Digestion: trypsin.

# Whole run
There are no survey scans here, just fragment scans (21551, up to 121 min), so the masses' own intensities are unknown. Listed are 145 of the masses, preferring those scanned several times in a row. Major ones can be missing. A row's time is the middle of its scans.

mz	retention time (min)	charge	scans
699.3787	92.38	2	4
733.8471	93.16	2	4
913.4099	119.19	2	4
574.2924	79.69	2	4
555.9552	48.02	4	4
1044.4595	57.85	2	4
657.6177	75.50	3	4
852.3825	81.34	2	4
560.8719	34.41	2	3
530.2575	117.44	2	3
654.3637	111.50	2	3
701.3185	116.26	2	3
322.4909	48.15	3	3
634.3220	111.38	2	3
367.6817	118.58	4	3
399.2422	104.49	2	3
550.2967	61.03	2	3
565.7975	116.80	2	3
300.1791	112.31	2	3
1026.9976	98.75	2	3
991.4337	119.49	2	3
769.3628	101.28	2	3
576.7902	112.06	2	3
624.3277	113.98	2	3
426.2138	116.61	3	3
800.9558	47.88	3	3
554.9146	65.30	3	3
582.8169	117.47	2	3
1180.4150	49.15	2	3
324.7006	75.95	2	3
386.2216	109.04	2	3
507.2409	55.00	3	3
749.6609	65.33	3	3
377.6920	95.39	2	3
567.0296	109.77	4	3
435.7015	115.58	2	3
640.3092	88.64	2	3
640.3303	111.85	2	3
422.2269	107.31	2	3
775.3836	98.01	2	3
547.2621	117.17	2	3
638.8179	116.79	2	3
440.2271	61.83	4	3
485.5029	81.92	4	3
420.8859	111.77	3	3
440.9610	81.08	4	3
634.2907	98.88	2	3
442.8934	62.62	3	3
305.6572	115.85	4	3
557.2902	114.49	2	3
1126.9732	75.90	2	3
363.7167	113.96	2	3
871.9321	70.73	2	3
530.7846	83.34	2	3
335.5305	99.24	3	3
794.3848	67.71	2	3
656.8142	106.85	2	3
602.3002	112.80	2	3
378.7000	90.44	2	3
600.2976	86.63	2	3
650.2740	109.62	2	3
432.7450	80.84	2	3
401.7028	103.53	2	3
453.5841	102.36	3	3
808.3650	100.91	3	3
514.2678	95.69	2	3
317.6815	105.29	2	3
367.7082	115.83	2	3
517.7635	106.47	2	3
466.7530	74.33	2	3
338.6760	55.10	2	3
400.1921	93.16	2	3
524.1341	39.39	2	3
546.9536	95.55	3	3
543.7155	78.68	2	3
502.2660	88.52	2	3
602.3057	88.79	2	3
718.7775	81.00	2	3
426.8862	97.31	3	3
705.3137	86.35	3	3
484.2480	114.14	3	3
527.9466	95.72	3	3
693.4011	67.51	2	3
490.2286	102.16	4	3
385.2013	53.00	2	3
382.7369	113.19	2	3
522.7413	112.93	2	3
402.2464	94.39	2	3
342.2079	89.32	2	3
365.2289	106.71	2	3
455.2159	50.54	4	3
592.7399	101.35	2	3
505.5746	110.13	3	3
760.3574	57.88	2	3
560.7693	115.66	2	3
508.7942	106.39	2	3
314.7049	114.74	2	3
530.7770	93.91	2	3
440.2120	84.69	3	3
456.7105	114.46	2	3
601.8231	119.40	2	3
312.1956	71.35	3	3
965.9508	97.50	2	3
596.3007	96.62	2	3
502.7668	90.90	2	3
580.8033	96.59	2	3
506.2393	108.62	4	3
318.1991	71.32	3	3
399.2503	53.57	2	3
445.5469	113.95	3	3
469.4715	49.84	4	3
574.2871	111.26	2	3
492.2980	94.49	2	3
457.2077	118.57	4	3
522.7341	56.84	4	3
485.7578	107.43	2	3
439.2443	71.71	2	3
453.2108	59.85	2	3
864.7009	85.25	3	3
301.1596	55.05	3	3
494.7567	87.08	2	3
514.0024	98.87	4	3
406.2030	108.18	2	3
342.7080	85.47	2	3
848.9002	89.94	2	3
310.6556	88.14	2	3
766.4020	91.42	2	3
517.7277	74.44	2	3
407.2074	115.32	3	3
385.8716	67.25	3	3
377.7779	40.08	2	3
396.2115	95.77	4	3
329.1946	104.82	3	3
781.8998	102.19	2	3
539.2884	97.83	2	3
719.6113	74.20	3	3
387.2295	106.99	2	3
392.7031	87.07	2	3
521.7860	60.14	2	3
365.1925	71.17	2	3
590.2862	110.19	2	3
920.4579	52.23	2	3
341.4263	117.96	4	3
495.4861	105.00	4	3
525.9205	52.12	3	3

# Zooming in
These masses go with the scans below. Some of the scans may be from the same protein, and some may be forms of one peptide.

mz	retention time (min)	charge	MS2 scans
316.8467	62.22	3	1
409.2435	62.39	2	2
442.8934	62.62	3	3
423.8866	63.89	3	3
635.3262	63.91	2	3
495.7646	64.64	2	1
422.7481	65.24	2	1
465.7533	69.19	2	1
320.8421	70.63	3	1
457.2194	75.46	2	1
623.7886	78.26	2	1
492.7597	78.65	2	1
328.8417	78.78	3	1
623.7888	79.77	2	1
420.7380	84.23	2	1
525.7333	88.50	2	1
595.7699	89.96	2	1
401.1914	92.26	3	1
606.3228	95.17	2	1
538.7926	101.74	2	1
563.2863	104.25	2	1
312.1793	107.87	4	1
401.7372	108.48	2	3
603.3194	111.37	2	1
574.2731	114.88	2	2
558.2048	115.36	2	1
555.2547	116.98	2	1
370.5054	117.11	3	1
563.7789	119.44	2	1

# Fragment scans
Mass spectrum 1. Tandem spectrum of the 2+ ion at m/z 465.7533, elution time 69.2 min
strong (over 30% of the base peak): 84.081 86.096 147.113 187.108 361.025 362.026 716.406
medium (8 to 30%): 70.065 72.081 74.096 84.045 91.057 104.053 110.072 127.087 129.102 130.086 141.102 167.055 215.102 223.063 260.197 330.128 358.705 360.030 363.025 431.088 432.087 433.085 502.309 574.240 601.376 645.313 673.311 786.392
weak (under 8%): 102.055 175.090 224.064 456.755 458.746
Fragment annotation:
- y1, 147.113
- y4, 502.309
- y5, 601.376
- y6, 716.406
- y6++, 358.705
- b2, 215.102
- b3, 330.128
- y1-H2O, 129.102
- y1-NH3, 130.086
- a2, 187.108
- imm(V), 72.081
- imm(Q-NH3), 84.045
- imm(K-NH3), 84.081
Putative peptide: DVDVAQRK (0.75)
Protein: Flagellar motor switch protein FliG (fliG, O25119), if the peptide is right

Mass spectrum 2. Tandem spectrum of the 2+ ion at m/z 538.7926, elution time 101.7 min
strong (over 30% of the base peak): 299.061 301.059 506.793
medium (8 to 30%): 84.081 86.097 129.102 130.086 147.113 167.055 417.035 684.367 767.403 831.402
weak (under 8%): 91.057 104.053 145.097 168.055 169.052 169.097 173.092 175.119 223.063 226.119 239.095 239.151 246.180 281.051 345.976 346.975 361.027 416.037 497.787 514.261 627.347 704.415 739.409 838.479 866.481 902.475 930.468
Fragment annotation:
- y1, 147.113
- y2, 246.180
- b4, 514.261
- b5, 627.347
- b6, 684.367
- b7, 831.402
- b8, 930.468
- y1-H2O, 129.102
- y1-NH3, 130.086
- b2-NH3, 239.151
- b7-CH4SO, 767.403
- a8, 902.475
- precursor-CH4SO++, 506.793
- imm(K-NH3), 84.081
- imm(L/I), 86.097
- imm(M), 104.053
Putative peptide: VREELGM[+15.9949]VK (0.99)
Protein: LPP20 lipoprotein (lpp20, P0A0V0)

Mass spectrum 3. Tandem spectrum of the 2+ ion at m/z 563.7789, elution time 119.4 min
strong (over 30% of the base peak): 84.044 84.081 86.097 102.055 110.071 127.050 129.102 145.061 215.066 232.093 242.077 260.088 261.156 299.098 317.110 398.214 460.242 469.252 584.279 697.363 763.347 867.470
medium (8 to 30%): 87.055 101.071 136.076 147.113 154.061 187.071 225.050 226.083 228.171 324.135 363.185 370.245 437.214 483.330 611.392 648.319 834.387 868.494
Fragment annotation:
- y1, 147.113
- y2, 261.156
- y3, 398.214
- y4, 469.252
- y5, 584.279
- y6, 697.363
- y8, 867.470
- b2, 260.088
- b3, 317.110
- y1-H2O, 129.102
- b2-H2O, 242.077
- b3-H2O, 299.098
- a1, 145.061
- a2, 232.093
- internal-DA, 187.071
- internal-LDAH, 437.214
- imm(K-NH3), 84.081
- imm(L/I), 86.097
- imm(N), 87.055
- imm(H), 110.071
Putative peptide: [+57.0215]-DSGILDAHNK (0.45); D[+57.0215]SGILDAHNK (0.20)
Protein: 3-oxoacyl-[acyl-carrier-protein] synthase 2 (EC547_02795, A0AB37UZL3), if the peptide is right

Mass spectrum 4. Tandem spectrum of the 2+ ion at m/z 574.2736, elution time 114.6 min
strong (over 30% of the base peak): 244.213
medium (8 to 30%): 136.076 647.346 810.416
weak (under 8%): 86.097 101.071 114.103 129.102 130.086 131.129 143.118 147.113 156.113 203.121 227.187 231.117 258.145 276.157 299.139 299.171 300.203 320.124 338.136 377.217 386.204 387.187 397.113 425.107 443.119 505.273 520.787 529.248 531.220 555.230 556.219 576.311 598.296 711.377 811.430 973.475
Fragment annotation:
- y3, 377.217
- y4, 505.273
- y5, 576.311
- y6, 647.346
- y7, 810.416
- y8, 973.475
- b3, 338.136
- b3-H2O, 320.124
- imm(Q), 101.071
- imm(Y), 136.076
Putative peptide: SSYYAAQTTR (0.99)
Protein: tRNA hydroxylation protein P (trhP, P56113)

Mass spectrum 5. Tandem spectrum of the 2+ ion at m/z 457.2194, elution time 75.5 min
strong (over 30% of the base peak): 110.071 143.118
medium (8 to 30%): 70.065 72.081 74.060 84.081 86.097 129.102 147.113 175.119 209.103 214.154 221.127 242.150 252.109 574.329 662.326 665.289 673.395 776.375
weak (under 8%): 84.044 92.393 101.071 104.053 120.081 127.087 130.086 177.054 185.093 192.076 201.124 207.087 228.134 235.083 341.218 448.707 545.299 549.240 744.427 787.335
Fragment annotation:
- y1, 175.119
- y4, 549.240
- y5, 662.326
- y6, 776.375
- b2, 252.109
- b2-NH3, 235.083
- precursor-NH3++, 448.707
- internal-NI, 228.134
- imm(E-H2O), 84.044
- imm(L/I), 86.097
- imm(M), 104.053
- imm(H), 110.071
Putative peptide: HNINMER (0.70)
Protein: Lipoprotein (C2R72_00510, A0A2T6VYE5), if the peptide is right

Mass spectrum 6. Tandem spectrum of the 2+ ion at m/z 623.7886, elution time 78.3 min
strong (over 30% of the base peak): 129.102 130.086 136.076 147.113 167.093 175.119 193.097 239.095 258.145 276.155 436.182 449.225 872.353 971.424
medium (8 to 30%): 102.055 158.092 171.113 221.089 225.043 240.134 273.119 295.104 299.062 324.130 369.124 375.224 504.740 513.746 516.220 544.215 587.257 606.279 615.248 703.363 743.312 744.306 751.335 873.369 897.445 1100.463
Fragment annotation:
- y1, 147.113
- y2, 276.155
- y3, 375.224
- y6, 703.363
- y7, 897.445
- y7++, 449.225
- y8++, 513.746
- b2, 221.089
- b4, 544.215
- b5, 615.248
- b6, 743.312
- b7, 872.353
- b8, 971.424
- b9, 1100.463
- y1-H2O, 129.102
- y1-NH3, 130.086
- y2-H2O, 258.145
- y8-H2O++, 504.740
- a2, 193.097
- a4, 516.220
- a5, 587.257
- internal-EH[+57.0215], 324.130
- imm(E), 102.055
- imm(Y), 136.076
Putative peptide: GYEH[+57.0215]AQEVEK (0.75)
Protein: a variant or close relative of NAD(P)H-dependent oxidoreductase (F7218_07480, A0A5M8VN75), if the peptide is right

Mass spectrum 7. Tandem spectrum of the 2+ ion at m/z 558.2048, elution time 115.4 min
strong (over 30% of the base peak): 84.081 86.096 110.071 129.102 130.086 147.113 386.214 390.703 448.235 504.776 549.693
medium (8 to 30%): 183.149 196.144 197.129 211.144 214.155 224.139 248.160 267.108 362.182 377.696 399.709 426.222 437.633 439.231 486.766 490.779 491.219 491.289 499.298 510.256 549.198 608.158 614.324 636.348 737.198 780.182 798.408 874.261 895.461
Fragment annotation: no ion series assigned
Putative peptide: no reliable match

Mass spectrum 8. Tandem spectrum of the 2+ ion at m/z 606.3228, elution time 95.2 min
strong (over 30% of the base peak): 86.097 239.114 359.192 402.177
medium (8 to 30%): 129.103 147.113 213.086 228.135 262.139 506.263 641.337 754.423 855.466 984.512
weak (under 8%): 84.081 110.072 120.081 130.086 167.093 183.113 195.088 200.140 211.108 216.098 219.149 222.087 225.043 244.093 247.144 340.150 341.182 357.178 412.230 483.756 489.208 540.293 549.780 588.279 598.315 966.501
Fragment annotation:
- y1, 147.113
- y3, 412.230
- y4, 540.293
- y5, 641.337
- y6, 754.423
- y7, 855.466
- y8, 984.512
- y9++, 549.780
- b2, 228.135
- b3, 357.178
- y1-H2O, 129.103
- y1-NH3, 130.086
- y8-H2O, 966.501
- y8-H2O++, 483.756
- b2-NH3, 211.108
- b3-NH3, 340.150
- a2, 200.140
- imm(K-NH3), 84.081
- imm(L/I), 86.097
- imm(H), 110.072
Putative peptide: LNETLTQH[+57.0215]AK (0.75)
Protein: a variant or close relative of NAD(P)H-dependent oxidoreductase (F7218_07480, A0A5M8VN75), if the peptide is right

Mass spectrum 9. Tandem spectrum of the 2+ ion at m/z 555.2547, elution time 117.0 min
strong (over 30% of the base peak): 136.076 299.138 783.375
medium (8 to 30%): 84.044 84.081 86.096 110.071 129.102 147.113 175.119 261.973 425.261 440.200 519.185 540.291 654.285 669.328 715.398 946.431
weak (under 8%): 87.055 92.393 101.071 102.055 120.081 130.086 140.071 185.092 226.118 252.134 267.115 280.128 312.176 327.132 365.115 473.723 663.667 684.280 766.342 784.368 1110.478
Fragment annotation:
- y1, 175.119
- y2, 312.176
- y3, 425.261
- y4, 540.291
- y5, 669.328
- y6, 783.375
- y7, 946.431
- y7++, 473.723
- b2, 327.132
- y6-NH3, 766.342
- a2, 299.138
- imm(E-H2O), 84.044
- imm(L/I), 86.096
- imm(N), 87.055
- imm(E), 102.055
- imm(H), 110.071
- imm(Y), 136.076
Putative peptide: YYNEDIHR (0.99)
Protein: Polyamine aminopropyltransferase (speE, O25503)

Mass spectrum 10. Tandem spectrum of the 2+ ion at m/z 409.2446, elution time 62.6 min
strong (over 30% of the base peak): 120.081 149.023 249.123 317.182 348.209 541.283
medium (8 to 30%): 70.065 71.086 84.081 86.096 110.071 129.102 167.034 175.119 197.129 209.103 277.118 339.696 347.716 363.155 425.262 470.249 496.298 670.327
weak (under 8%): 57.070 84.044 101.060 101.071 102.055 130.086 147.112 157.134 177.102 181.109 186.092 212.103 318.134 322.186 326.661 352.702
Fragment annotation: no ion series assigned
Putative peptide: none found

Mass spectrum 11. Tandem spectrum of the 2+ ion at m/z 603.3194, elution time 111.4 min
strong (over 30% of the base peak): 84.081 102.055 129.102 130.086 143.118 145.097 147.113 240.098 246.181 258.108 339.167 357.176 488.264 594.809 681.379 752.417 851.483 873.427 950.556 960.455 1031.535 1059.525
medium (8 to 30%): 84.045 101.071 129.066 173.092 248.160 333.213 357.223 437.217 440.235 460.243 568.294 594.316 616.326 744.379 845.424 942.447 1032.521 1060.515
Fragment annotation:
- y1, 147.113
- y2, 246.181
- y3, 333.213
- b3, 357.223
- b4, 488.264
- b5, 616.326
- b6, 744.379
- b7, 873.427
- b7++, 437.217
- b8, 960.455
- b9, 1059.525
- y1-H2O, 129.102
- y1-NH3, 130.086
- b8-H2O, 942.447
- a7, 845.424
- a9, 1031.535
- precursor-H2O++, 594.316
- precursor-NH3++, 594.809
- internal-QE-H2O, 240.098
- internal-QE, 258.108
- imm(E-H2O), 84.045
- imm(K-NH3), 84.081
- imm(Q), 101.071
- imm(E), 102.055
Putative peptide: RSLMQQESVK (0.99)
Protein: DUF342 domain-containing protein (HG562_04470, A0AAE7P6C7)

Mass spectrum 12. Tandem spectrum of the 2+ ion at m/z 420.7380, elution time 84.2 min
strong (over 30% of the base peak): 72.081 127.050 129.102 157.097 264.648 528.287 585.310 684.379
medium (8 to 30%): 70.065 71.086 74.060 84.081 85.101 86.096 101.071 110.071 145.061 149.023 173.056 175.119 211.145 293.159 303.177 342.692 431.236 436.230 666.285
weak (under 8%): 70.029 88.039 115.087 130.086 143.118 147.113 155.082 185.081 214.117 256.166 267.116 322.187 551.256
Fragment annotation: no ion series assigned
Putative peptide: unassigned

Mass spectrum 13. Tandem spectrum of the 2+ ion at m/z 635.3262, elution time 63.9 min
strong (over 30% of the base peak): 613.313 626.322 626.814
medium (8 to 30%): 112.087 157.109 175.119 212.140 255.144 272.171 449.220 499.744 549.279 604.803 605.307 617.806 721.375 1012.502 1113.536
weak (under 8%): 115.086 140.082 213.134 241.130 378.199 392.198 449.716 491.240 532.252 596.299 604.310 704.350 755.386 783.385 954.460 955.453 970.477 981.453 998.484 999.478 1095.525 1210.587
Fragment annotation:
- y1, 175.119
- y2, 272.171
- y6, 721.375
- y8, 1012.502
- y9, 1113.536
- b4, 549.279
- b6, 783.385
- b6++, 392.198
- b7++, 449.220
- b8, 998.484
- b8++, 499.744
- b9, 1095.525
- y1-H2O, 157.109
- y2-NH3, 255.144
- y6-NH3, 704.350
- b2-NH3, 241.130
- b4-NH3, 532.252
- b8-NH3, 981.453
- precursor-H2O++, 626.322
- precursor-NH3++, 626.814
- imm(R-NH3), 112.087
Putative peptide: RTYQPHNTPR (0.99)
Protein: Large ribosomal subunit protein bL34 (rpmH, P66246)

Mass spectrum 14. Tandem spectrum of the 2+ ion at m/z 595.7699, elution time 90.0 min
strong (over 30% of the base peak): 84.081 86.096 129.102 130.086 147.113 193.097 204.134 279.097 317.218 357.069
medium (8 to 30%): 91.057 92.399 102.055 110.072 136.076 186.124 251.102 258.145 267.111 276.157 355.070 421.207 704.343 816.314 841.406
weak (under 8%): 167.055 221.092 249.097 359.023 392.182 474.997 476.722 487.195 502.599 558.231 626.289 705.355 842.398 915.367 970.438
Fragment annotation:
- y1, 147.113
- y2, 276.157
- y6, 704.343
- y7, 841.406
- y7++, 421.207
- b2, 221.092
- b4, 487.195
- b5, 558.231
- b7, 816.314
- y1-H2O, 129.102
- y1-NH3, 130.086
- y2-H2O, 258.145
- y8-H2O++, 476.722
- a2, 193.097
- imm(K-NH3), 84.081
- imm(E), 102.055
- imm(H), 110.072
- imm(Y), 136.076
Putative peptide: GYEHAQ[+0.9840]EVEK (0.95)
Protein: a variant or close relative of NAD(P)H-dependent oxidoreductase (F7218_07480, A0A5M8VN75)

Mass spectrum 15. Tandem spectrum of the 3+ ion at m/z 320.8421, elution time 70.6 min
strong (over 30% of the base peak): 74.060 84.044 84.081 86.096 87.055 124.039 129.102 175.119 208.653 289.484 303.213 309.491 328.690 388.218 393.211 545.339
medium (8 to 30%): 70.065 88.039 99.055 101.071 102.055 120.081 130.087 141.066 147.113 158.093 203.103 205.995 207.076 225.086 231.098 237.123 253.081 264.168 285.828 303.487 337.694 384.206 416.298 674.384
Fragment annotation:
- y1, 175.119
- y2, 303.213
- y3, 416.298
- y3++, 208.653
- y4, 545.339
- y5, 674.384
- y5++, 337.694
- y6++, 388.218
- y4-H2O++, 264.168
- y5-H2O++, 328.690
- a1, 87.055
- a2, 158.093
- internal-TE-CO, 203.103
- internal-TE, 231.098
- imm(T), 74.060
- imm(E-H2O), 84.044
- imm(K-NH3), 84.081
- imm(L/I), 86.096
- imm(E), 102.055
Putative peptide: NATEEIKR (0.99)
Protein: DUF342 domain-containing protein (HG562_04470, A0AAE7P6C7)

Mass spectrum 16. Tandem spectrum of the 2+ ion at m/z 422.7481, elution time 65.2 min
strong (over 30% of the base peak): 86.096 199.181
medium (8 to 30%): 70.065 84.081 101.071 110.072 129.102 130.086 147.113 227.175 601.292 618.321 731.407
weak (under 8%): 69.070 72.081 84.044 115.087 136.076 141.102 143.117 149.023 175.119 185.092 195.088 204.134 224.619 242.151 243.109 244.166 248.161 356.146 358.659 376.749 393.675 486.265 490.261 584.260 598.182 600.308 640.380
Fragment annotation:
- y1, 147.113
- y2, 248.161
- y4, 490.261
- y5, 618.321
- y6, 731.407
- b2, 227.175
- y1-H2O, 129.102
- y1-NH3, 130.086
- y5-H2O, 600.308
- y5-NH3, 601.292
- a2, 199.181
- internal-LQ, 242.151
- internal-QN, 243.109
- imm(Q-NH3), 84.044
- imm(K-NH3), 84.081
- imm(L/I), 86.096
- imm(Q), 101.071
Putative peptide: ILQNQTK (0.85)
Protein: tRNA pseudouridine synthase D (truD, P55985)

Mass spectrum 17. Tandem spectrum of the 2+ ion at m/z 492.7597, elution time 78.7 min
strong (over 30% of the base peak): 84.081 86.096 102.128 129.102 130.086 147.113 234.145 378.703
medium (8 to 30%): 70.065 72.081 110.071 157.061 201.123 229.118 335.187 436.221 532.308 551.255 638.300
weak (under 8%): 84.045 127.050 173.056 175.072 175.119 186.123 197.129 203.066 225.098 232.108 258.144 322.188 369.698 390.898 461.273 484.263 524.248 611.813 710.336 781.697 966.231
Fragment annotation:
- y1, 147.113
- y2, 234.145
- y4, 461.273
- y5, 532.308
- y6++, 335.187
- y7++, 378.703
- y8++, 436.221
- b2, 229.118
- b5, 524.248
- y1-H2O, 129.102
- y1-NH3, 130.086
- y5-NH3++, 258.144
- y7-H2O++, 369.698
- a2, 201.123
- internal-DS-CO, 175.072
- internal-DS, 203.066
- internal-SH, 225.098
- imm(K-NH3), 84.081
- imm(L/I), 86.096
- imm(H), 110.071
Putative peptide: LDSHANLSK (0.99)
Protein: Bifunctional protein HldE (rfaE1, A0AAE7PAY5)

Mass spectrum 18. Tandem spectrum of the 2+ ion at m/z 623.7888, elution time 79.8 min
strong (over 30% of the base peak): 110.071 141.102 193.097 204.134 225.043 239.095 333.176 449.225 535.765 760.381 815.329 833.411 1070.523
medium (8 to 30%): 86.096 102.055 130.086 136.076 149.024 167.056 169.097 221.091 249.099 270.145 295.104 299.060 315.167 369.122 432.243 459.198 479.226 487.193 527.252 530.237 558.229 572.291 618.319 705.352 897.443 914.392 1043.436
Fragment annotation: no ion series assigned
Putative peptide: none found

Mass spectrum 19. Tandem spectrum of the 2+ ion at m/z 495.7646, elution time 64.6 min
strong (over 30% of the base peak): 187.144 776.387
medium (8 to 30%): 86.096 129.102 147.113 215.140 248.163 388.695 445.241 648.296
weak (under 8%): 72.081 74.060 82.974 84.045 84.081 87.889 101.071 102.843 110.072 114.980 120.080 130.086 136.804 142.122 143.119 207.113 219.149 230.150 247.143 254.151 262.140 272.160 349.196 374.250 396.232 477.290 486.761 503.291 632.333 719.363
Fragment annotation:
- y1, 147.113
- y3, 374.250
- y4, 503.291
- y5, 632.333
- y6, 719.363
- y7, 776.387
- y7++, 388.695
- y8++, 445.241
- b2, 215.140
- b3, 272.160
- y1-H2O, 129.102
- y1-NH3, 130.086
- b3-H2O, 254.151
- a1, 74.060
- a2, 187.144
- precursor-H2O++, 486.761
- imm(E-H2O), 84.045
- imm(K-NH3), 84.081
- imm(L/I), 86.096
Putative peptide: TLGSEEARK (0.99)
Protein: a variant or close relative of Flagellar motor switch protein FliG (fliG, O25119)

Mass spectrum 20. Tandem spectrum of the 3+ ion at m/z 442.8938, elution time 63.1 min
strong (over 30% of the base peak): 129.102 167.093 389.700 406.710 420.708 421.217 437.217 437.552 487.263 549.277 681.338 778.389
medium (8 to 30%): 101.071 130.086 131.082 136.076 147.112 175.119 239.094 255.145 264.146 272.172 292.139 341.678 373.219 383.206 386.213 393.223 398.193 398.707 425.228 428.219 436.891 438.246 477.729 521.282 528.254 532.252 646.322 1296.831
Against scan 13, the neutral mass is about 57.02 Da heavier. The peaks in common include that scan's b4, y1 and y2. Shifted by that mass, divided by the ion's charge: scan 13's b6++ to 420.708, b7++ to 477.729, b8++ to 528.254, y6 to 778.389.
Fragment annotation:
- y1, 175.119
- y2, 272.172
- y3, 373.219
- y4, 487.263
- y5, 681.338
- y6, 778.389
- y6++, 389.700
- b3, 421.217
- b4, 549.277
- b5, 646.322
- b6++, 420.708
- b7++, 477.729
- b8++, 528.254
- y2-NH3, 255.145
- b4-NH3, 532.252
- a3, 393.223
- a4, 521.282
- precursor-H2O+++, 436.891
- precursor-NH3+++, 437.217
- internal-PH[+57.0215]-CO, 264.146
- internal-PH[+57.0215], 292.139
- imm(Q), 101.071
- imm(Y), 136.076
- precursor-NH3+++ 13C, 437.552
Putative peptide: RTYQPH[+57.0215]NTPR (0.90)
Protein: Large ribosomal subunit protein bL34 (rpmH, P66246)

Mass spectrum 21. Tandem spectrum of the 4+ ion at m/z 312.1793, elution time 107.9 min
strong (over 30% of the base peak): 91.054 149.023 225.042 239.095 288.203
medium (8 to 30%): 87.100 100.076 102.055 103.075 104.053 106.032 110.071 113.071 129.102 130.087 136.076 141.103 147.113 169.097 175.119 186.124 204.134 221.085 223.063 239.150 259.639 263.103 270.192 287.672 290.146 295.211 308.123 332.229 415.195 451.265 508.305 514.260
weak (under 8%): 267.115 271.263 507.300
Fragment annotation:
- y1, 147.113
- y2, 332.229
- b4, 514.260
- y1-H2O, 129.102
- y1-NH3, 130.087
- b2-NH3, 239.150
- imm(E), 102.055
- imm(M), 104.053
Putative peptide: VREELGMVK[+57.0215]K (0.35)
Protein: LPP20 lipoprotein (lpp20, P0A0V0), if the peptide is right

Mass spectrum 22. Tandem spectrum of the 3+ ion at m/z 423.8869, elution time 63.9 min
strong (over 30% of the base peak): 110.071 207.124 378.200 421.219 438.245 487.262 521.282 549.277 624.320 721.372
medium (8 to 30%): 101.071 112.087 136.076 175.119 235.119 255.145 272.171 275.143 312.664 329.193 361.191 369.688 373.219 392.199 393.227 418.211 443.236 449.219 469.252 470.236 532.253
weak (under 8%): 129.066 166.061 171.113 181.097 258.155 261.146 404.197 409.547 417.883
The same neutral mass as scan 13, in a different charge state and at about the same time. The peaks in common include that scan's b4, b6++, b7++, y1, y2 and y6.
Fragment annotation:
- y1, 175.119
- y2, 272.171
- y3, 373.219
- y4, 487.262
- y5, 624.320
- y5++, 312.664
- y6, 721.372
- y6++, 361.191
- b2, 258.155
- b3, 421.219
- b4, 549.277
- b4++, 275.143
- b6++, 392.199
- b7++, 449.219
- y2-NH3, 255.145
- y4-H2O, 469.252
- y4-NH3, 470.236
- b3-NH3, 404.197
- b4-NH3, 532.253
- a3, 393.227
- a4, 521.282
- precursor-H2O+++, 417.883
- precursor-NH3+++, 418.211
- internal-PH-CO, 207.124
- internal-PH, 235.119
- imm(Q), 101.071
- imm(H), 110.071
- imm(R-NH3), 112.087
- imm(Y), 136.076
Putative peptide: RTYQPHNTPR (0.99)
Protein: Large ribosomal subunit protein bL34 (rpmH, P66246)

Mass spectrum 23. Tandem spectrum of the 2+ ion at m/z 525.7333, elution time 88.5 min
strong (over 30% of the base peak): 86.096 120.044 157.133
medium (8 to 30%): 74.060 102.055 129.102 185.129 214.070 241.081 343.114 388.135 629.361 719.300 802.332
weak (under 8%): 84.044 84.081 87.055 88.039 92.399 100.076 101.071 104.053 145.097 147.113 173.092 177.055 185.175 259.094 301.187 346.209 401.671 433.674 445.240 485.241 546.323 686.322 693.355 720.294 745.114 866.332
Fragment annotation:
- y1, 147.113
- y3, 301.187
- y6, 719.300
- y7, 866.332
- y7++, 433.674
- b2, 185.129
- y1-H2O, 129.102
- y7-CH4SO++, 401.671
- a2, 157.133
- imm(E-H2O), 84.044
- imm(K-NH3), 84.081
- imm(L/I), 86.096
- imm(E), 102.055
- imm(M), 104.053
Putative peptide: ALM[+15.9949]C[+57.0215]EEGPK (0.95)
Protein: DNA polymerase III subunit gamma/tau (dnaX, O25419)

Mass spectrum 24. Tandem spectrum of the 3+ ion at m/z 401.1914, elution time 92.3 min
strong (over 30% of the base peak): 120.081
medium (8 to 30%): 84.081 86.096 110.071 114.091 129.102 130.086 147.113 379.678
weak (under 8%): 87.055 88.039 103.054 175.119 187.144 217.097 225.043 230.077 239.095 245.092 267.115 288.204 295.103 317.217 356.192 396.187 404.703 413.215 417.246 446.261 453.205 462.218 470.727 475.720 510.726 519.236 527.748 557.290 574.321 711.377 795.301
Fragment annotation:
- y1, 147.113
- y3, 317.217
- y4, 446.261
- y5, 574.321
- y6, 711.377
- y6++, 356.192
- y7++, 413.215
- y8++, 470.727
- y9++, 527.748
- y1-H2O, 129.102
- y1-NH3, 130.086
- y5-NH3, 557.290
- y7-NH3++, 404.703
- y8-NH3++, 462.218
- y9-NH3++, 519.236
- b2-NH3, 245.092
- internal-ND, 230.077
- imm(K-NH3), 84.081
- imm(L/I), 86.096
- imm(N), 87.055
- imm(D), 88.039
- imm(H), 110.071
- imm(F), 120.081
Putative peptide: FNDNHQEGLK (0.99)
Protein: tRNA pseudouridine synthase D (truD, P55985)

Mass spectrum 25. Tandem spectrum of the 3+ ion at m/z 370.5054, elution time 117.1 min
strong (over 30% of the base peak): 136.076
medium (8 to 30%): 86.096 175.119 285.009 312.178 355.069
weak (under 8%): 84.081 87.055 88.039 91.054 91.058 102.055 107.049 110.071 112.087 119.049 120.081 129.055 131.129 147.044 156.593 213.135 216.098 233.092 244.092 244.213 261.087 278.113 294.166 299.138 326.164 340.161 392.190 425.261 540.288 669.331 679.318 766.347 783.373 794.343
Same neutral mass as scan 9, at another charge and at about the same time. Recurring here: that scan's y1, y2, y3, y4, y5 and y6.
Fragment annotation:
- y1, 175.119
- y2, 312.178
- y2++, 156.593
- y3, 425.261
- y3++, 213.135
- y4, 540.288
- y5, 669.331
- y6, 783.373
- y6++, 392.190
- y2-H2O, 294.166
- y5-H2O++, 326.164
- y6-NH3, 766.347
- a2, 299.138
- internal-NE-CO, 216.098
- internal-NE, 244.092
- internal-YN, 278.113
- imm(L/I), 86.096
- imm(N), 87.055
- imm(D), 88.039
- imm(E), 102.055
- imm(H), 110.071
- imm(R-NH3), 112.087
- imm(Y), 136.076
Putative peptide: YYNEDIHR (0.99)
Protein: Polyamine aminopropyltransferase (speE, O25503)

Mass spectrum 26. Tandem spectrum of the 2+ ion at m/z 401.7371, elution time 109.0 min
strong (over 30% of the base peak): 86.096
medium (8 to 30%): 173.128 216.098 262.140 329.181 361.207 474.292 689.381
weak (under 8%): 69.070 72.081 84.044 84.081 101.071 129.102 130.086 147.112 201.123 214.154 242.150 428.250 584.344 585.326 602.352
Fragment annotation:
- y1, 147.112
- y2, 262.140
- y3, 361.207
- y4, 474.292
- y5, 602.352
- y6, 689.381
- b2, 201.123
- b3, 329.181
- y1-H2O, 129.102
- y1-NH3, 130.086
- y5-H2O, 584.344
- y5-NH3, 585.326
- a2, 173.128
- internal-QL-CO, 214.154
- internal-SQ, 216.098
- internal-QL, 242.150
- internal-SQLV, 428.250
- imm(V), 72.081
- imm(Q-NH3), 84.044
- imm(K-NH3), 84.081
- imm(L/I), 86.096
- imm(Q), 101.071
Putative peptide: ISQLVDK (0.99)
Protein: LPP20 lipoprotein (lpp20, P0A0V0)

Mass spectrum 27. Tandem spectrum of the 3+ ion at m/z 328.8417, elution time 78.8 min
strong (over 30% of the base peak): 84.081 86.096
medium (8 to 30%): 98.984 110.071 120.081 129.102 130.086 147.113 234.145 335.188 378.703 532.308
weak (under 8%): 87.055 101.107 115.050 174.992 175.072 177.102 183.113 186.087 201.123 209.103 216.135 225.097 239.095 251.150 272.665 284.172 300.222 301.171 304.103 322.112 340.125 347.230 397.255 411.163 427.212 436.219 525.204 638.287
The same neutral mass as scan 17, at another charge and at about the same time. Recurring here: scan 17's y1, y2, y5, y6++, y7++ and y8++.
Fragment annotation:
- y1, 147.113
- y2, 234.145
- y3, 347.230
- y5, 532.308
- y6++, 335.188
- y7++, 378.703
- y8++, 436.219
- b6, 638.287
- y1-H2O, 129.102
- y1-NH3, 130.086
- y2-H2O, 216.135
- y8-H2O++, 427.212
- a2, 201.123
- internal-AN, 186.087
- internal-HA, 209.103
- internal-SH, 225.097
- internal-DSH-H2O, 322.112
- internal-DSH, 340.125
- internal-DSHA, 411.163
- imm(K-NH3), 84.081
- imm(L/I), 86.096
- imm(N), 87.055
- imm(K), 101.107
- imm(H), 110.071
Putative peptide: LDSHANLSK (0.99)
Protein: Bifunctional protein HldE (rfaE1, A0AAE7PAY5)

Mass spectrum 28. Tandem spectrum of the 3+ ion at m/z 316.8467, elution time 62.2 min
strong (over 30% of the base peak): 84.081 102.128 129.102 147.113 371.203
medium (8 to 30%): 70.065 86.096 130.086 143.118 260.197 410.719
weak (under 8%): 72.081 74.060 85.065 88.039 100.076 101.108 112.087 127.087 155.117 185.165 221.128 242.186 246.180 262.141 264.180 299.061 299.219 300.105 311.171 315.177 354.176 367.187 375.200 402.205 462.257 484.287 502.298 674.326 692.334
Fragment annotation:
- y1, 147.113
- y1++, 74.060
- y2, 262.141
- y6++, 375.200
- y7++, 410.719
- y1-H2O, 129.102
- y1-NH3, 130.086
- y7-NH3++, 402.205
- a1, 101.108
- precursor-NH3+++, 311.171
- internal-ASR, 315.177
- imm(P), 70.065
- imm(K-NH3), 84.081
- imm(D), 88.039
- imm(R-NH3), 112.087
Putative peptide: KASRPFDK (0.95)
Protein: 3-oxoacyl-[acyl-carrier-protein] synthase 2 (EC547_02795, A0AB37UZL3)

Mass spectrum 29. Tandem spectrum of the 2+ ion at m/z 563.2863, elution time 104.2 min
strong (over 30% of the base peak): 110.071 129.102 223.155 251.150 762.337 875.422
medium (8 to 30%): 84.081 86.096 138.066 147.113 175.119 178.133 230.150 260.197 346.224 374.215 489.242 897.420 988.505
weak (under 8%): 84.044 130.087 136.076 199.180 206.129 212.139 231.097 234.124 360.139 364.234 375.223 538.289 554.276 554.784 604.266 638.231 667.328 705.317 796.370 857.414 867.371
Fragment annotation:
- y1, 175.119
- y3, 374.215
- y4, 489.242
- y5, 604.266
- y6, 705.317
- y7, 762.337
- y8, 875.422
- y9, 988.505
- b2, 251.150
- b3, 364.234
- y8-H2O, 857.414
- b3-H2O, 346.224
- a2, 223.155
- precursor-H2O++, 554.276
- imm(Q-NH3), 84.044
- imm(L/I), 86.096
- imm(H), 110.071
Putative peptide: HLLGTDDQAR (0.99)
Protein: ABC transporter permease (HG562_01515, A0AAE7PA84)
Likely co-fragmented peptide: TKTEEYDLK, 2+, precursor 563.78. Ions: y1 147.113, b2 230.150, y2 260.197, y3 375.223, y4 538.289, y5 667.328, y6 796.370, b7 867.371, y7 897.420

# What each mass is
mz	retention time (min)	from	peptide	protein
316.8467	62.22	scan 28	KASRPFDK	3-oxoacyl-[acyl-carrier-protein] synthase 2 (A0AB37UZL3)
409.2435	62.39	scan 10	unlabelled	-
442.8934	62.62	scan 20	RTYQPH[+57.0215]NTPR	rpmH
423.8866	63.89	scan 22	RTYQPHNTPR	rpmH
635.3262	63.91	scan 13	RTYQPHNTPR	rpmH
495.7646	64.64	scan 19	TLGSEEARK	a variant or close relative of fliG
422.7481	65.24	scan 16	ILQNQTK	truD
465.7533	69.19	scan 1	DVDVAQRK (uncertain)	fliG, if the peptide is right
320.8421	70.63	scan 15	NATEEIKR	DUF342 domain-containing protein (A0AAE7P6C7)
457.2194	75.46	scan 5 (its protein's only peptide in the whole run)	HNINMER (uncertain)	Lipoprotein (A0A2T6VYE5), if the peptide is right (rests on one peptide)
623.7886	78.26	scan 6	GYEH[+57.0215]AQEVEK (uncertain)	a variant or close relative of NAD(P)H-dependent oxidoreductase (A0A5M8VN75), if the peptide is right
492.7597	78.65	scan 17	LDSHANLSK	rfaE1
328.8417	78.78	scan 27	LDSHANLSK	rfaE1
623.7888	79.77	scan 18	unlabelled	-
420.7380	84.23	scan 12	unlabelled	-
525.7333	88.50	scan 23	ALM[+15.9949]C[+57.0215]EEGPK	dnaX
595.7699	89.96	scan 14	GYEHAQ[+0.9840]EVEK	a variant or close relative of NAD(P)H-dependent oxidoreductase (A0A5M8VN75)
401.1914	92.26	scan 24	FNDNHQEGLK	truD
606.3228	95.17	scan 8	LNETLTQH[+57.0215]AK (uncertain)	a variant or close relative of NAD(P)H-dependent oxidoreductase (A0A5M8VN75), if the peptide is right
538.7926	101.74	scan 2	VREELGM[+15.9949]VK	lpp20
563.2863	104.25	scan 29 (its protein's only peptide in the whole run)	HLLGTDDQAR	ABC transporter permease (A0AAE7PA84) (rests on one peptide)
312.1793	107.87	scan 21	VREELGMVK[+57.0215]K (only a guess)	lpp20, if the peptide is right
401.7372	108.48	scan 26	ISQLVDK	lpp20
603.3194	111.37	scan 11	RSLMQQESVK	DUF342 domain-containing protein (A0AAE7P6C7)
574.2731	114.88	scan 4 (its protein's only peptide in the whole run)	SSYYAAQTTR	trhP (rests on one peptide)
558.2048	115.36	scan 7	unlabelled	-
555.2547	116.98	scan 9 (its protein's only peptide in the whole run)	YYNEDIHR	speE (rests on one peptide)
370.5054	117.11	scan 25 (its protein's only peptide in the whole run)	YYNEDIHR	speE (rests on one peptide)
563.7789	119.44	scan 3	[+57.0215]-DSGILDAHNK (only a guess)	3-oxoacyl-[acyl-carrier-protein] synthase 2 (A0AB37UZL3), if the peptide is right

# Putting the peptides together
- Scans 2 and 26: 2 peptides of LPP20 lipoprotein (lpp20, P0A0V0). These scans cover residues 129-135 and 166-174 of its 175 residues. Scan 21 may belong here too.
- Scans 11 and 15: 2 peptides of DUF342 domain-containing protein (HG562_04470, A0AAE7P6C7). These scans cover residues 499-515 of its 614 residues.
- Scans 16 and 24: 2 peptides of tRNA pseudouridine synthase D (truD, P55985). These scans cover residues 173-189 of its 381 residues.